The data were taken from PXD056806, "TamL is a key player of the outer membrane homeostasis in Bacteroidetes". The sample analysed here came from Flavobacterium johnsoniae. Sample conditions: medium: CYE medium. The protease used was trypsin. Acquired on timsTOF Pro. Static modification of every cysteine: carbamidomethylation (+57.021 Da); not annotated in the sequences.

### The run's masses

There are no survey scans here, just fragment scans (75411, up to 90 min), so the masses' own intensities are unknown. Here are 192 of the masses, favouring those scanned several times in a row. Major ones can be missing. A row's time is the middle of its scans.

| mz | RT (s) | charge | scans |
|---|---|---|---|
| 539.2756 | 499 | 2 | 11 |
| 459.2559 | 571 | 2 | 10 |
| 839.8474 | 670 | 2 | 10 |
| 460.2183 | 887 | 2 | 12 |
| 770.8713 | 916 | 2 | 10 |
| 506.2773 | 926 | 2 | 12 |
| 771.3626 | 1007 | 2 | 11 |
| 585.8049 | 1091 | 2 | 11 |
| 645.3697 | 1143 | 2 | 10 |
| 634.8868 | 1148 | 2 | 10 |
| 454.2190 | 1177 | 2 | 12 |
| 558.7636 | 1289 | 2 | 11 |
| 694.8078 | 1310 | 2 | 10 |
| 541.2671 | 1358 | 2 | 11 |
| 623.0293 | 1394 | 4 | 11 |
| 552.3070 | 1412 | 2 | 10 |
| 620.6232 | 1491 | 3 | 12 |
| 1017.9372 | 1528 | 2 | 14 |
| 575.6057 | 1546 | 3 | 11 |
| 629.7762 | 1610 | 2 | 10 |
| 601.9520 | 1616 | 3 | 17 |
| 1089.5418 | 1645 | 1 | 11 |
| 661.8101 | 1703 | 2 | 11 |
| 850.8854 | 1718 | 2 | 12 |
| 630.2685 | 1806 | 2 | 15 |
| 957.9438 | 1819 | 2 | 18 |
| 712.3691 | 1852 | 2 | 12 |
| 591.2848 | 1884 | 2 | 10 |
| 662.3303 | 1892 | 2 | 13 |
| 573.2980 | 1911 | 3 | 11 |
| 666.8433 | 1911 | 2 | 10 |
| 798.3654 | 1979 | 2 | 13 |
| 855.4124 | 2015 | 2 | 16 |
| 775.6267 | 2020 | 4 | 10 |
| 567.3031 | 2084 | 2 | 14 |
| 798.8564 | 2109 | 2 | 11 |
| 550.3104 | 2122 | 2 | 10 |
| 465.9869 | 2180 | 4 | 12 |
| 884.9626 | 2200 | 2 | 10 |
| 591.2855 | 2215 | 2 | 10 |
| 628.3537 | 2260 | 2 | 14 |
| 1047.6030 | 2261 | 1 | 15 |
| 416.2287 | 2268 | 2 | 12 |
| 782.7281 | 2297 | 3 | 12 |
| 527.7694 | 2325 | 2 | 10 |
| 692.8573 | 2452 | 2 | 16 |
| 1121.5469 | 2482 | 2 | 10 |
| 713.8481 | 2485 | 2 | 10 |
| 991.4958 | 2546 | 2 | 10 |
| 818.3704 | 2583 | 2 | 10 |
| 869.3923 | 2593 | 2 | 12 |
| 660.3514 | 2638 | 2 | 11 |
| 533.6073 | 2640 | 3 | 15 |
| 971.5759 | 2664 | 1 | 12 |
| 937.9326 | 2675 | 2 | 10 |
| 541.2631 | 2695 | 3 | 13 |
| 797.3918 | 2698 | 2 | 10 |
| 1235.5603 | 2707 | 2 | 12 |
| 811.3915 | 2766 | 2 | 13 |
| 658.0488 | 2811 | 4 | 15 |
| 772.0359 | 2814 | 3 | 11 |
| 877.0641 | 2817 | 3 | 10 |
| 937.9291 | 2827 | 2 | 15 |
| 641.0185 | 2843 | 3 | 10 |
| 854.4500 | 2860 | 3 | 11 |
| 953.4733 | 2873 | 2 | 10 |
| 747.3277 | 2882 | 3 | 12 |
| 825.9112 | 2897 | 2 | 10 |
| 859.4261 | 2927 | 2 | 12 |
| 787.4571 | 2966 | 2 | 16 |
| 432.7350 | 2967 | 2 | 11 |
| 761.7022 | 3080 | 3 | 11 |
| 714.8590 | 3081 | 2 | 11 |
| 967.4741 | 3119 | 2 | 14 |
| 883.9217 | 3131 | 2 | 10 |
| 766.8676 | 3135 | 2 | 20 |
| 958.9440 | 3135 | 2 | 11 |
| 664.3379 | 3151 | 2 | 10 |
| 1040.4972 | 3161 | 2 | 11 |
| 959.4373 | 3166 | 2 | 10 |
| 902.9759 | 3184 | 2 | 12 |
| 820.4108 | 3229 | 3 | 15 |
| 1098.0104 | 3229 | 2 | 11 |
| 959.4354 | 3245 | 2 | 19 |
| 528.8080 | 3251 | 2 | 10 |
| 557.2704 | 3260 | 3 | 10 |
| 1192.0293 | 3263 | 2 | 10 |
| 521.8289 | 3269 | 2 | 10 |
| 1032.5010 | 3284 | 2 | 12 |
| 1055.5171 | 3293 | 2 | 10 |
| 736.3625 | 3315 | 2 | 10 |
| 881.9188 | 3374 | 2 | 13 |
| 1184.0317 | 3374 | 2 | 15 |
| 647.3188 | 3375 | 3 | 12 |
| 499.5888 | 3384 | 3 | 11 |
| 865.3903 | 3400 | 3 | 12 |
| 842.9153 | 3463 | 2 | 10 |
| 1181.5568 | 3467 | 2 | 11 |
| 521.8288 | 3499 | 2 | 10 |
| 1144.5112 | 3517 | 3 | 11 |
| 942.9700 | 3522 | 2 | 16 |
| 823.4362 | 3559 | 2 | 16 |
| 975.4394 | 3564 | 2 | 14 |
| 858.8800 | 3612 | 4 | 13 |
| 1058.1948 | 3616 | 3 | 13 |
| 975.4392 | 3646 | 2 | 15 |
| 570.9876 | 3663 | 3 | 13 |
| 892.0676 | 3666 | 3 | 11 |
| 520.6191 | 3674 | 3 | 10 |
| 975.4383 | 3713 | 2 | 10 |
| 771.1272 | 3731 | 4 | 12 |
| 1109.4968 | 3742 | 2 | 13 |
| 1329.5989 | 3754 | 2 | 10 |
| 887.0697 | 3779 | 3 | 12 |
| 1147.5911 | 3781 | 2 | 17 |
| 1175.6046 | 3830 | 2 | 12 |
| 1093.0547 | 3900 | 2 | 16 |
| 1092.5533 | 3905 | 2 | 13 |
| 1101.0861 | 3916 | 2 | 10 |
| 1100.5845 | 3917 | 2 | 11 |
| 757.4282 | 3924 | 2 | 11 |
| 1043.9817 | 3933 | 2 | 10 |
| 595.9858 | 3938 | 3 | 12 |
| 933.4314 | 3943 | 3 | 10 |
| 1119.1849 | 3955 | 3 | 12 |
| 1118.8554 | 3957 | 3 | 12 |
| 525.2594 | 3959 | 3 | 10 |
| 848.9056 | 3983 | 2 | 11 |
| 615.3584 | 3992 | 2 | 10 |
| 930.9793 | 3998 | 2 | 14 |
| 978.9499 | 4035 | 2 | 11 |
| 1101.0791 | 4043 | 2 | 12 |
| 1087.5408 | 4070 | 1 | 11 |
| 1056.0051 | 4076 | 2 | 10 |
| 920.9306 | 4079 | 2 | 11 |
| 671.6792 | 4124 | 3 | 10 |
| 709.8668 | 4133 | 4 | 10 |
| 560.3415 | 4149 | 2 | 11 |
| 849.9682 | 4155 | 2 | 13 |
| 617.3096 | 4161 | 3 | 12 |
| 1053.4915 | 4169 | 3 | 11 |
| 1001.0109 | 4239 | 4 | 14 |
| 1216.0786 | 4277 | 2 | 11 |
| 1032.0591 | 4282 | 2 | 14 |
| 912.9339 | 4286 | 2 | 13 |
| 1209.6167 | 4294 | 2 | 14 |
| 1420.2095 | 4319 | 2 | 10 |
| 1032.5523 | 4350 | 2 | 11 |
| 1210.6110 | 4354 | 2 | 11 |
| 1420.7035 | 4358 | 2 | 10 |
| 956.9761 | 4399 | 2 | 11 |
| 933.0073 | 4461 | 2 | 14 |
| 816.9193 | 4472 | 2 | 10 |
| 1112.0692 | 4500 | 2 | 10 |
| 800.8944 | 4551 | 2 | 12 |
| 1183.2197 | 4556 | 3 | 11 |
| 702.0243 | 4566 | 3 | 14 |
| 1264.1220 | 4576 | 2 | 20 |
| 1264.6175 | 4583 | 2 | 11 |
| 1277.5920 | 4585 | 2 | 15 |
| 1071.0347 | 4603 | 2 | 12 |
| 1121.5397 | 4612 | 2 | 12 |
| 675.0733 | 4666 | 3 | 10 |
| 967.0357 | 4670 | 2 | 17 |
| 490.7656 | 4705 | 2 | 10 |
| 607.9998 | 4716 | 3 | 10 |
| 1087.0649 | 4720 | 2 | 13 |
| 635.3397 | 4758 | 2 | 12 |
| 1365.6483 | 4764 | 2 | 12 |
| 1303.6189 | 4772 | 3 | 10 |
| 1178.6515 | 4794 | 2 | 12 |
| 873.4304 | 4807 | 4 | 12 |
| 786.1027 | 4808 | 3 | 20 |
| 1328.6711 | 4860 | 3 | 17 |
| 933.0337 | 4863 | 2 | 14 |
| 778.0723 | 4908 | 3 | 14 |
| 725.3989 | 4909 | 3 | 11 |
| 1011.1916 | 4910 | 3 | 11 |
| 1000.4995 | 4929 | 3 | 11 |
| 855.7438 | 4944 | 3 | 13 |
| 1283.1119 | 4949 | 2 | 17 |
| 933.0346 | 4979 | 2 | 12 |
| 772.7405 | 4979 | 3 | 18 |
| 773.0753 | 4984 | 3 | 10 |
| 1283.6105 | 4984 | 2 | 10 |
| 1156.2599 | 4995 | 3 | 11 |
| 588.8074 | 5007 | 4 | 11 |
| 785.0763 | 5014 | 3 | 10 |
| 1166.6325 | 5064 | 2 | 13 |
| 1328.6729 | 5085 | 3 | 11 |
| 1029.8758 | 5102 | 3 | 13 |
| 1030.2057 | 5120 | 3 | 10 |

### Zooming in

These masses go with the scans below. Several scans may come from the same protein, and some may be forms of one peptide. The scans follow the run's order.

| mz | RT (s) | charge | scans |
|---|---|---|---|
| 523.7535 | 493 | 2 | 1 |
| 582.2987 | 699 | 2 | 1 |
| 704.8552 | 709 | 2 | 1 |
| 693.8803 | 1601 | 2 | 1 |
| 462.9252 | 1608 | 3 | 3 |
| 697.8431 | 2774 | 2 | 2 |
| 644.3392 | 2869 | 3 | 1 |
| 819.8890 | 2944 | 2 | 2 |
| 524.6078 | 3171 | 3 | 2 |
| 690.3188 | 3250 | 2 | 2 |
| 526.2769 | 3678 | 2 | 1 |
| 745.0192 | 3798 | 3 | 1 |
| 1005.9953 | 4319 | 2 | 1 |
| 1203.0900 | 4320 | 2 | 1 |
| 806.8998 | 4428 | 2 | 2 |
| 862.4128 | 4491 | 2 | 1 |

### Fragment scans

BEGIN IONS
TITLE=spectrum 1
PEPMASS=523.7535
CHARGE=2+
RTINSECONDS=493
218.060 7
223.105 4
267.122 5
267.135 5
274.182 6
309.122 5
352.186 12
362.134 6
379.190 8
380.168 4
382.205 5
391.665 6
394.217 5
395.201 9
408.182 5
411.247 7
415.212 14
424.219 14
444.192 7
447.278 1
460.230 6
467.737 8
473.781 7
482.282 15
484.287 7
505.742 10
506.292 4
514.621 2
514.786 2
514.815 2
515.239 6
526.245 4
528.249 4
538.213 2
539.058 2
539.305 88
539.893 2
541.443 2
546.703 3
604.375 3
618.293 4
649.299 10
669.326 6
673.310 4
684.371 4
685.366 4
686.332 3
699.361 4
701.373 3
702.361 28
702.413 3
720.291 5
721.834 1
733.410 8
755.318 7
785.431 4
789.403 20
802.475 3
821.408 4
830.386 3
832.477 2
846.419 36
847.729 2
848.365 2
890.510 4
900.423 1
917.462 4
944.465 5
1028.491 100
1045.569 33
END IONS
Top hit: EAGSYGAHVR
Confidence: 0.99
From: Serine--tRNA ligase (SAMN05444388_10839, A0A1M5R7Y6)
Explained peaks:
  274.182 y2
  394.217 y3-NH3
  395.201 y7(2+)
  411.247 y3
  482.282 y4
  515.239 precursor-NH3(2+)
  539.305 y5
  702.361 y6
  755.318 b8-H2O
  789.403 y7
  846.419 y8
  900.423 y9-NH3
  917.462 y9

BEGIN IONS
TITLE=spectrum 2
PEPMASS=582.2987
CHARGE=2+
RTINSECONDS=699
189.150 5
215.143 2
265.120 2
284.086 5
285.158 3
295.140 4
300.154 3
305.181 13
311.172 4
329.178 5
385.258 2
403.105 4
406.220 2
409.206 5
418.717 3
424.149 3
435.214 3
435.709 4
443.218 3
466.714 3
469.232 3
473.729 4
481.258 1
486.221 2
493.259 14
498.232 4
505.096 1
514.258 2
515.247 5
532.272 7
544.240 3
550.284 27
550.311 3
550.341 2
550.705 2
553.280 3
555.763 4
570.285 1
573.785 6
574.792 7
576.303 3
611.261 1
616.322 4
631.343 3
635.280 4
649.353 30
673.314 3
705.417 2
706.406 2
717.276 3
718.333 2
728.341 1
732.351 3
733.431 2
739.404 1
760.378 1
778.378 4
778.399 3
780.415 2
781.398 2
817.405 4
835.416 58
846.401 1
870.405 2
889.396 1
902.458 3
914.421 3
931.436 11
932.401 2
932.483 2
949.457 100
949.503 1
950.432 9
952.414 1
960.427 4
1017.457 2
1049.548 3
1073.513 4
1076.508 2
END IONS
Top hit: TINGEVGSTGTK
Confidence: 0.99
From: Wza (wza, A5FN23)
Explained peaks:
  215.143 b2
  285.158 int. ING
  305.181 y3
  311.172 b3-H2O
  329.178 b3
  409.206 y9-H2O(2+)
  466.714 y10-NH3(2+)
  493.259 y5
  515.247 b5
  532.272 y6-H2O
  550.284 y6
  573.785 precursor-NH3(2+)
  631.343 y7-H2O
  649.353 y7
  760.378 y8-H2O
  778.399 y8
  817.405 y9-H2O
  835.416 y9
  931.436 y10-H2O
  949.457 y10

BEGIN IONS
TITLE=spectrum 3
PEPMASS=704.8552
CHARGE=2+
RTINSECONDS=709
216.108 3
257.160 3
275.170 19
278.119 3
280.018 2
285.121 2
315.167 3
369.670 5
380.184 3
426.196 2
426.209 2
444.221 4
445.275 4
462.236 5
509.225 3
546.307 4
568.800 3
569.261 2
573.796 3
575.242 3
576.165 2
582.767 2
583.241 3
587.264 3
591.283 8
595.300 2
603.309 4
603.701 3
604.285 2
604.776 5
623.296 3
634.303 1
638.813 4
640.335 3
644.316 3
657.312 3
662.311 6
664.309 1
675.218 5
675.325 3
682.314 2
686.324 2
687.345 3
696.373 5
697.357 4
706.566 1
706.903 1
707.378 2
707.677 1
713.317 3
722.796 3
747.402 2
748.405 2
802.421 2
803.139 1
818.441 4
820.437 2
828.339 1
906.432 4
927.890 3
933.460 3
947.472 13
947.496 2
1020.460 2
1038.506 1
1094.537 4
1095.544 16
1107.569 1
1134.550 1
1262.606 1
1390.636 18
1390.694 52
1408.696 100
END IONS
Top hit: EGKFEASNTAVQK
Confidence: 0.99
From: Tetratricopeptide TPR_2 repeat protein (Fjoh_2246, A5FHQ3)
Explained peaks:
  257.160 y2-H2O
  275.170 y2
  315.167 b3
  444.221 b4-H2O
  445.275 y4
  462.236 b4
  591.283 b5
  603.309 y11-NH3(2+)
  623.296 b12-NH3(2+)
  640.335 y12(2+)
  644.316 b6-H2O
  662.311 b6
  747.402 y7
  818.441 y8
  947.472 y9
  1094.537 y10
  1134.550 b11
  1262.606 b12

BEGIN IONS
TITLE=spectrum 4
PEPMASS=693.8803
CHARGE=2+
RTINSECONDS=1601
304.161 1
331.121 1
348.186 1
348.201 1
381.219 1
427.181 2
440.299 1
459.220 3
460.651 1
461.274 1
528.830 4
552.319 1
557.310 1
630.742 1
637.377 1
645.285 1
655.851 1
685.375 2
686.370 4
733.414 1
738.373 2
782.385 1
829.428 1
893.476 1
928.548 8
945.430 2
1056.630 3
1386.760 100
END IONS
Top hit: NSEKPVTAVLGGSK
Confidence: 0.90
From: Phosphoglycerate kinase (pgk, A0A1M6PP41)
Explained peaks:
  331.121 b3
  348.186 y4
  459.220 b4
  461.274 y5
  528.830 y11(2+)
  685.375 precursor-NH3(2+)
  738.373 b7-H2O
  928.548 y10
  1056.630 y11
  1386.760 precursor

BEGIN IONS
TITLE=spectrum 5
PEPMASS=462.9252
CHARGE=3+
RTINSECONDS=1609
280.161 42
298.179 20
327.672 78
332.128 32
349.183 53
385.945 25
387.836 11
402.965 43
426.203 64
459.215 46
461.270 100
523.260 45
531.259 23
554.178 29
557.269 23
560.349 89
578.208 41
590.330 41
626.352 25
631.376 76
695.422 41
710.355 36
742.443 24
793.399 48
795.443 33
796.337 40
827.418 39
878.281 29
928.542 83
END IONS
The same neutral mass as scan 4, at another charge and at about the same time. Recurring here: that scan's b4, y5 and y10.
Top hit: NSEKPVTAVLGGSK
Confidence: 0.90
From: Phosphoglycerate kinase (pgk, A0A1M6PP41)
Explained peaks:
  459.215 b4
  461.270 y5
  560.349 y6
  631.376 y7
  827.418 b8
  928.542 y10

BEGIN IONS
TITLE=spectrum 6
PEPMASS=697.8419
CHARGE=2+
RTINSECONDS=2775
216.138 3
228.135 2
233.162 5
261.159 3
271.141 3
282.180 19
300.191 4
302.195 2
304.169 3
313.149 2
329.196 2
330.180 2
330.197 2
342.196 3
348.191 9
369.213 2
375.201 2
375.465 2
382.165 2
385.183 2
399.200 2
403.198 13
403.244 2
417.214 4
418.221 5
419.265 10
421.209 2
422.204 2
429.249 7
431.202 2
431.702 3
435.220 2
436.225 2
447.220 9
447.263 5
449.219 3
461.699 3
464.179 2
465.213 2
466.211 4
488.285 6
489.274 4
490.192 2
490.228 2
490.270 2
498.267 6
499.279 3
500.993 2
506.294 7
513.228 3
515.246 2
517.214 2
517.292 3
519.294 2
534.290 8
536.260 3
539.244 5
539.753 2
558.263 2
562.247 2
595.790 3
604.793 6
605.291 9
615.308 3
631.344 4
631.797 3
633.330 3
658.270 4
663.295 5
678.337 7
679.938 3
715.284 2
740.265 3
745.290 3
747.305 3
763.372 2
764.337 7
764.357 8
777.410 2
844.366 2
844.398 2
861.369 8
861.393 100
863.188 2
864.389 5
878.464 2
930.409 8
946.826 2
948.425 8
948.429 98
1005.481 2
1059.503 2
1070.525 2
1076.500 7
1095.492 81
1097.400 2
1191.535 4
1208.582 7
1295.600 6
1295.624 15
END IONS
Top hit: VSIFSPTESGADGK
Confidence: 0.99
From: Wza (wza, A5FN23)
Explained peaks:
  261.159 int. IF
  282.180 b3-H2O
  300.191 b3
  330.180 int. SIF-H2O
  348.191 int. SIF
  419.265 a4
  429.249 b4-H2O
  431.202 y9(2+)
  435.220 int. SIFS
  447.220 y5
  447.263 b4
  466.211 y10-NH3(2+)
  506.294 a5
  534.290 b5
  539.244 y11-H2O(2+)
  595.790 y12-H2O(2+)
  604.793 y12(2+)
  631.344 b6
  663.295 y7
  747.305 y8-NH3
  764.337 y8
  844.366 y9-NH3
  861.393 y9
  930.409 y10-H2O
  948.429 y10
  1005.481 b10
  1095.492 y11
  1191.535 b12
  1208.582 y12
  1295.600 y13

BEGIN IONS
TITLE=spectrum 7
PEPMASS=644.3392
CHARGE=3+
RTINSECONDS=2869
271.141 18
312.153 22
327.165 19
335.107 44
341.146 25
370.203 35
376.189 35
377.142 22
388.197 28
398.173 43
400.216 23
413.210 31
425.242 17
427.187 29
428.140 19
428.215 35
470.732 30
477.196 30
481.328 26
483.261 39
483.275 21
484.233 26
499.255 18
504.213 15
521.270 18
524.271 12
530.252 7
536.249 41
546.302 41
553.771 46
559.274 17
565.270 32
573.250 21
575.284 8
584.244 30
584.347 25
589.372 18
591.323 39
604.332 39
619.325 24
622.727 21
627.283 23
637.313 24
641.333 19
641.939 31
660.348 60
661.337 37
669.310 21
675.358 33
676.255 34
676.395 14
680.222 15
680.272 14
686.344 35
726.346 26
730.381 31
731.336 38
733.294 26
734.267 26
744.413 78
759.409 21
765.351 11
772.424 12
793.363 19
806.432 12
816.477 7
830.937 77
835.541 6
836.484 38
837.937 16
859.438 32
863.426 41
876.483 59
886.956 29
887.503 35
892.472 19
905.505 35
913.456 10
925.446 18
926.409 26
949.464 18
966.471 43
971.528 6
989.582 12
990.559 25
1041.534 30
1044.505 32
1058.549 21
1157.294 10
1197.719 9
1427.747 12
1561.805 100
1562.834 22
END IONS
Top hit: AAQVELDNTLAESNKLSK
Confidence: 0.90
From: Serine--tRNA ligase (SAMN05444388_10839, A0A1M5R7Y6)
Explained peaks:
  271.141 b3
  370.203 b4
  499.255 b5
  589.372 y5
  660.348 y12(2+)
  676.395 y6
  830.937 y15(2+)
  859.438 y8-NH3
  876.483 y8
  989.582 y9
  1561.805 y14

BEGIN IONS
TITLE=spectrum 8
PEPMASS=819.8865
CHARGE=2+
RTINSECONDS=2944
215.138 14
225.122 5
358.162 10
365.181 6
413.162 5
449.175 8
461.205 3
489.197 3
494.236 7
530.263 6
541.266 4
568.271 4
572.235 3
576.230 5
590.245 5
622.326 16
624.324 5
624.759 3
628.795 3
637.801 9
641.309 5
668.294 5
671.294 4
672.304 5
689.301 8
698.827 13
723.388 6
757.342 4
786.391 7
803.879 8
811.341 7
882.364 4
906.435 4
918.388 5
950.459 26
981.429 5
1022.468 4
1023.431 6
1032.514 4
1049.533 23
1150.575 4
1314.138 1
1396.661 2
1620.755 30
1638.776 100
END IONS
Top hit: ELDMTVNDVKESMK
Confidence: 0.99
From: RNA polymerase primary sigma factor (rpoD, Q5ICN4)
Explained peaks:
  215.138 a2
  225.122 b2-H2O
  358.162 b3
  365.181 y3
  461.205 a4
  489.197 b4
  494.236 y4
  572.235 b5-H2O
  590.245 b5
  622.326 y5
  628.795 b11-H2O(2+)
  637.801 b11(2+)
  641.309 y11(2+)
  671.294 b6-H2O
  672.304 b12-H2O(2+)
  698.827 y12(2+)
  918.388 b8
  950.459 y8
  1032.514 y9-NH3
  1049.533 y9
  1150.575 y10
  1396.661 y12
  1638.776 precursor

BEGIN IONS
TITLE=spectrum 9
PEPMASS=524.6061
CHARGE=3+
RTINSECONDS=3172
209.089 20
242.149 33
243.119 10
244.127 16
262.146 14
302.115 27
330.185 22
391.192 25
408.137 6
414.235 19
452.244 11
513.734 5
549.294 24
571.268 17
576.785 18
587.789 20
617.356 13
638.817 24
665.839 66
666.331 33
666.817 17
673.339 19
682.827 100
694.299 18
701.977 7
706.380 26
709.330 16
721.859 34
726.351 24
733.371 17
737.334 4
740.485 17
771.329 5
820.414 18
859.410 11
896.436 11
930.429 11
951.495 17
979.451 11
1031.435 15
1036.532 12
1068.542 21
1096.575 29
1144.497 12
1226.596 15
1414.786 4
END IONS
Top hit: IQSFFDKTTLESR
Confidence: 0.90
From: Methyltransferase domain-containing protein (Fjoh_0296, A5FN84)
Explained peaks:
  242.149 b2
  244.127 y4-NH3(2+)
  391.192 y3
  665.839 y11(2+)
  706.380 y6
  1068.542 b9
  1096.575 y9
  1226.596 y10-NH3

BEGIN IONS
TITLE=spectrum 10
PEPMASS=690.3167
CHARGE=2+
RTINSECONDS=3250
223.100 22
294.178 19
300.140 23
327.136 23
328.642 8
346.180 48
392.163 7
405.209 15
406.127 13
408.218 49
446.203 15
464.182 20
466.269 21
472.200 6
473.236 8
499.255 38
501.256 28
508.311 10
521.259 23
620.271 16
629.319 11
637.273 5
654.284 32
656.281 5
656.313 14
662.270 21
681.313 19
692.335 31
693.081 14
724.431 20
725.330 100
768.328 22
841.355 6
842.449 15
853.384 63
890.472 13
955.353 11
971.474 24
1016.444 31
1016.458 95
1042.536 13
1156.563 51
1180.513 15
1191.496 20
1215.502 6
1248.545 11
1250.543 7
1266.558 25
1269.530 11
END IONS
Top hit: LSYYQADMNFK
Confidence: 0.99
From: Tetratricopeptide TPR_2 repeat protein (Fjoh_2246, A5FHQ3)
Explained peaks:
  294.178 y2
  346.180 b3-H2O
  408.218 y3
  637.273 y5-NH3
  654.284 y5
  681.313 precursor-H2O(2+)
  725.330 y6
  841.355 b7
  853.384 y7
  1016.444 y8
  1215.502 b10-H2O
  1248.545 y10-H2O
  1266.558 y10

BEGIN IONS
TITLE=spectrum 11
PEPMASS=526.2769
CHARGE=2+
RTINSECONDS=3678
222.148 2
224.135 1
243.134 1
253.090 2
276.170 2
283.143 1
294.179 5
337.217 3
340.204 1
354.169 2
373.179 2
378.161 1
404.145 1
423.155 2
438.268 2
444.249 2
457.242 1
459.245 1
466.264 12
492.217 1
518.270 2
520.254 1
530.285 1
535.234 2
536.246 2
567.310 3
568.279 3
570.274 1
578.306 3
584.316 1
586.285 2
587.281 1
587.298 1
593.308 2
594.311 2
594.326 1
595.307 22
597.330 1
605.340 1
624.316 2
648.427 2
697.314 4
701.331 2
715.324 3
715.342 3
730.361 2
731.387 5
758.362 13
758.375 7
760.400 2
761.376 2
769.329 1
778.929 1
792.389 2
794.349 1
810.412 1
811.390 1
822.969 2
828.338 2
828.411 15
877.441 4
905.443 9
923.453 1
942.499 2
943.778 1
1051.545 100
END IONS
Top hit: no confident match

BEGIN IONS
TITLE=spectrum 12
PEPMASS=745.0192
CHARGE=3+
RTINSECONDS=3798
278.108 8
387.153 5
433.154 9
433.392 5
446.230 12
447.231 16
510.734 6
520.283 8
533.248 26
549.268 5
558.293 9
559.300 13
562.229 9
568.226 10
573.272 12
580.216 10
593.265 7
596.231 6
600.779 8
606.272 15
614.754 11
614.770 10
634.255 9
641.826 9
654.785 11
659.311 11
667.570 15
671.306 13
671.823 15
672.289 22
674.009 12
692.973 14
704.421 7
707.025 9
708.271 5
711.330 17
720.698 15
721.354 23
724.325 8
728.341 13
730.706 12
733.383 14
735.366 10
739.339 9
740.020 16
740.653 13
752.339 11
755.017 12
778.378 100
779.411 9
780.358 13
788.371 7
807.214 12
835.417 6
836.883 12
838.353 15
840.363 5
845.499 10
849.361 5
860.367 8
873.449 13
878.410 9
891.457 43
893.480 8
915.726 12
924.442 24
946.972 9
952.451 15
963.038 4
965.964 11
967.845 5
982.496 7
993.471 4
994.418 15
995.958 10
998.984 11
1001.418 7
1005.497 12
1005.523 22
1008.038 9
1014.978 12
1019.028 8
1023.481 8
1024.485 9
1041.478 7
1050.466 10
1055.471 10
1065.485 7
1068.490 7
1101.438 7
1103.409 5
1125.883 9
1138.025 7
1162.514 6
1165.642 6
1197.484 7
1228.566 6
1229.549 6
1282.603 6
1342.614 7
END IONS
Top hit: STDEYKNINYNIGYTYFK
Confidence: 0.99
From: Tetratricopeptide TPR_2 repeat protein (Fjoh_2246, A5FHQ3)
Explained peaks:
  433.154 b4
  446.230 y7(2+)
  533.248 b9(2+)
  558.293 y4
  568.226 a5
  596.231 b5
  606.272 b10-NH3(2+)
  614.770 b10(2+)
  721.354 y5
  724.325 b6
  728.341 b12(2+)
  739.339 precursor-NH3(3+)
  778.378 y6
  838.353 b7
  873.449 y7-H2O
  891.457 y7
  1005.497 y8
  1065.485 b9
  1228.566 b10
  1282.603 y10
  1342.614 b11

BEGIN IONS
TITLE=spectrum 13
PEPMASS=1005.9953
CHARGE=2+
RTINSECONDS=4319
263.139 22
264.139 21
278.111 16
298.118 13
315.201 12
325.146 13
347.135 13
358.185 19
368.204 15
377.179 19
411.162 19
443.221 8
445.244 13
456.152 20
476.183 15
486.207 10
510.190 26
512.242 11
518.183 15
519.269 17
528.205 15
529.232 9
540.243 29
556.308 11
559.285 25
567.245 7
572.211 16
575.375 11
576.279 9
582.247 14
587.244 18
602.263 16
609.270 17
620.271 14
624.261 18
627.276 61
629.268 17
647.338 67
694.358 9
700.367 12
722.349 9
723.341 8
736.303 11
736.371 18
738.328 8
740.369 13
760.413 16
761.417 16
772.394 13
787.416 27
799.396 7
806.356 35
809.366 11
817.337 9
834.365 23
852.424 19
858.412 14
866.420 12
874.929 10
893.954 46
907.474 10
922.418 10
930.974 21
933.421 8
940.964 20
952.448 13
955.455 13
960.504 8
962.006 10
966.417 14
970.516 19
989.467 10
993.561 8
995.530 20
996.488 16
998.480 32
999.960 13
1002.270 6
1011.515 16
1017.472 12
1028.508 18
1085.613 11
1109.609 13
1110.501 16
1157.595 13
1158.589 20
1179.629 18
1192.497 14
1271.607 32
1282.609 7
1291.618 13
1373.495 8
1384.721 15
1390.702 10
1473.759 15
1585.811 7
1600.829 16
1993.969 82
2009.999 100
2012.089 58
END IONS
Top hit: YVYNSINYSFIQDASVK
Confidence: 0.99
From: adenosine deaminase (Fjoh_3493, A5FE69)
Explained peaks:
  263.139 b2
  315.201 y3-H2O
  377.179 int. VYN
  445.244 y8-H2O(2+)
  519.269 y5
  540.243 b4
  609.270 b5-H2O
  627.276 b5
  647.338 y6
  722.349 b6-H2O
  723.341 b6-NH3
  736.371 y13(2+)
  740.369 b6
  760.413 y7
  866.420 y15-NH3(2+)
  874.929 y15(2+)
  907.474 y8
  989.467 a8
  1017.472 b8
  1157.595 y10
  1271.607 y11
  1384.721 y12
  1585.811 y14

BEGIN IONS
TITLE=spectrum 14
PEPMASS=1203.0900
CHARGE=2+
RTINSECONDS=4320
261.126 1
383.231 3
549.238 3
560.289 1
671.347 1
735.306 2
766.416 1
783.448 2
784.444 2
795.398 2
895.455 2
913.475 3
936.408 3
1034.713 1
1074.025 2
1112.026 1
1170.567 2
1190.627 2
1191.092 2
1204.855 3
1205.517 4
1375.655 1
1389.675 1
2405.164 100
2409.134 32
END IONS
Top hit: LAGDKWLEPYTDVEIDNMPAK
Confidence: 0.90
From: Ferrochelatase (hemH, A5FLE0)
Explained peaks:
  560.289 y5
  671.347 b6
  766.416 b7-H2O
  784.444 b7
  895.455 b8-H2O
  913.475 b8
  1389.675 b12

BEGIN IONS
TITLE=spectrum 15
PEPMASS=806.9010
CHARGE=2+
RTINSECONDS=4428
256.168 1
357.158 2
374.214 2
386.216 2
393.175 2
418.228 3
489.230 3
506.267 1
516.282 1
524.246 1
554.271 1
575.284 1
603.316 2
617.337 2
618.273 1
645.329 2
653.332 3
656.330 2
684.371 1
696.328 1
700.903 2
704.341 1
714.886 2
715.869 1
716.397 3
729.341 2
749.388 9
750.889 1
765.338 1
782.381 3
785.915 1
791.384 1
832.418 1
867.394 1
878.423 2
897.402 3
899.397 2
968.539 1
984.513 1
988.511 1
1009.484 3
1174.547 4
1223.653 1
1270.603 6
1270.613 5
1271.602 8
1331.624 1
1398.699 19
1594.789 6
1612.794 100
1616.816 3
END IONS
Top hit: DVKPYLDEFLMDK
Confidence: 0.99
From: Ferrochelatase (hemH, A5FLE0)
Explained peaks:
  393.175 y3
  506.267 y4
  554.271 b9(2+)
  603.316 b5
  618.273 int. PYLDE
  653.332 y5
  716.397 b6
  749.388 y12(2+)
  782.381 y6
  897.402 y7
  1270.603 y10
  1271.602 y10 13C
  1398.699 y11
  1612.794 precursor

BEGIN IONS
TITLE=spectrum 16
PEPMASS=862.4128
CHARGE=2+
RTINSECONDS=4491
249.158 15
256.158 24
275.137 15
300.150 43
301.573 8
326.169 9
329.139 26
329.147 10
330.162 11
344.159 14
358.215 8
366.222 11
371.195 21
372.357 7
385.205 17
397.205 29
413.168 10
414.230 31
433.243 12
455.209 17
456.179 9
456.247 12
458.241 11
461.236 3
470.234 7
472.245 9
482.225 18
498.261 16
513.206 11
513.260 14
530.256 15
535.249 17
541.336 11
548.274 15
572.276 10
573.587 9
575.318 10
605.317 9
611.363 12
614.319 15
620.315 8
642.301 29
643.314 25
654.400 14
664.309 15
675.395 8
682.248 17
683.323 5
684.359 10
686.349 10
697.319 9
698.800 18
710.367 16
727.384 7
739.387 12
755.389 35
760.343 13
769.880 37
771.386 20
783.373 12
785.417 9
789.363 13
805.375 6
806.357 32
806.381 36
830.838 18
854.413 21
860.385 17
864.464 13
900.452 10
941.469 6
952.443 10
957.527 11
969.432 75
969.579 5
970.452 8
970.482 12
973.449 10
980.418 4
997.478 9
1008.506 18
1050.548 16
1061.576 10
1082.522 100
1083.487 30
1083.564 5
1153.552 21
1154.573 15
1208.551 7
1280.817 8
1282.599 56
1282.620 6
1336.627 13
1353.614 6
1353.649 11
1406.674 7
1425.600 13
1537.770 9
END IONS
Top hit: GELAAEALYYDAYFK
Confidence: 0.99
From: Tetratricopeptide TPR_2 repeat protein (Fjoh_2246, A5FHQ3)
Explained peaks:
  300.150 b3
  371.195 b4
  614.319 a7
  642.301 b7
  643.314 y5
  755.389 b8
  806.381 y6
  900.452 b9-H2O
  969.432 y7
  1082.522 y8
  1153.552 y9
  1282.599 y10
  1336.627 y11-NH3
  1353.649 y11
  1406.674 y12-H2O
  1537.770 y13

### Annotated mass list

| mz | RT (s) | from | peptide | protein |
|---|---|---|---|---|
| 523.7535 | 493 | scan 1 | EAGSYGAHVR | Serine--tRNA ligase (A0A1M5R7Y6) |
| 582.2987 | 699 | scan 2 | TINGEVGSTGTK | wza |
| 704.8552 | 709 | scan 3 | EGKFEASNTAVQK | Tetratricopeptide TPR_2 repeat protein (A5FHQ3) |
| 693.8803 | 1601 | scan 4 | NSEKPVTAVLGGSK | pgk |
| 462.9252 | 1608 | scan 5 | NSEKPVTAVLGGSK | pgk |
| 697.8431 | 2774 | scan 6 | VSIFSPTESGADGK | wza |
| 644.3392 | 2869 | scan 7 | AAQVELDNTLAESNKLSK | Serine--tRNA ligase (A0A1M5R7Y6) |
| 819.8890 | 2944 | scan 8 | ELDMTVNDVKESMK | rpoD |
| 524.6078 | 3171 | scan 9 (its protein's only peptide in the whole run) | IQSFFDKTTLESR | Methyltransferase domain-containing protein (A5FN84) (rests on one peptide) |
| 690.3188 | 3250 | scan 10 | LSYYQADMNFK | Tetratricopeptide TPR_2 repeat protein (A5FHQ3) |
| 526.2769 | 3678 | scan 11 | unassigned | - |
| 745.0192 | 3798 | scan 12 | STDEYKNINYNIGYTYFK | Tetratricopeptide TPR_2 repeat protein (A5FHQ3) |
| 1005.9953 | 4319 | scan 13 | YVYNSINYSFIQDASVK | adenosine deaminase (A5FE69) |
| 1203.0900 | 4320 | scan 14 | LAGDKWLEPYTDVEIDNMPAK | hemH |
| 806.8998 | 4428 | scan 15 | DVKPYLDEFLMDK | hemH |
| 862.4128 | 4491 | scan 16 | GELAAEALYYDAYFK | Tetratricopeptide TPR_2 repeat protein (A5FHQ3) |

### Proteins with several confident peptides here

- Scans 1 and 7: 2 peptides of Serine--tRNA ligase (SAMN05444388_10839, A0A1M5R7Y6). These scans cover residues 41-58 and 266-275 of its 423 residues.
- Scans 2 and 6: 2 peptides of Wza (wza, A5FN23). These scans cover residues 69-82 and 149-160 of its 263 residues.
- Scans 3, 10, 12 and 16: 4 peptides of Tetratricopeptide TPR_2 repeat protein (Fjoh_2246, A5FHQ3). These scans cover residues 210-220, 496-513, 902-916 and 919-931 of its 1004 residues.
- Scans 14 and 15: 2 peptides of Ferrochelatase (hemH, A5FLE0). These scans cover residues 19-31 and 253-273 of its 337 residues.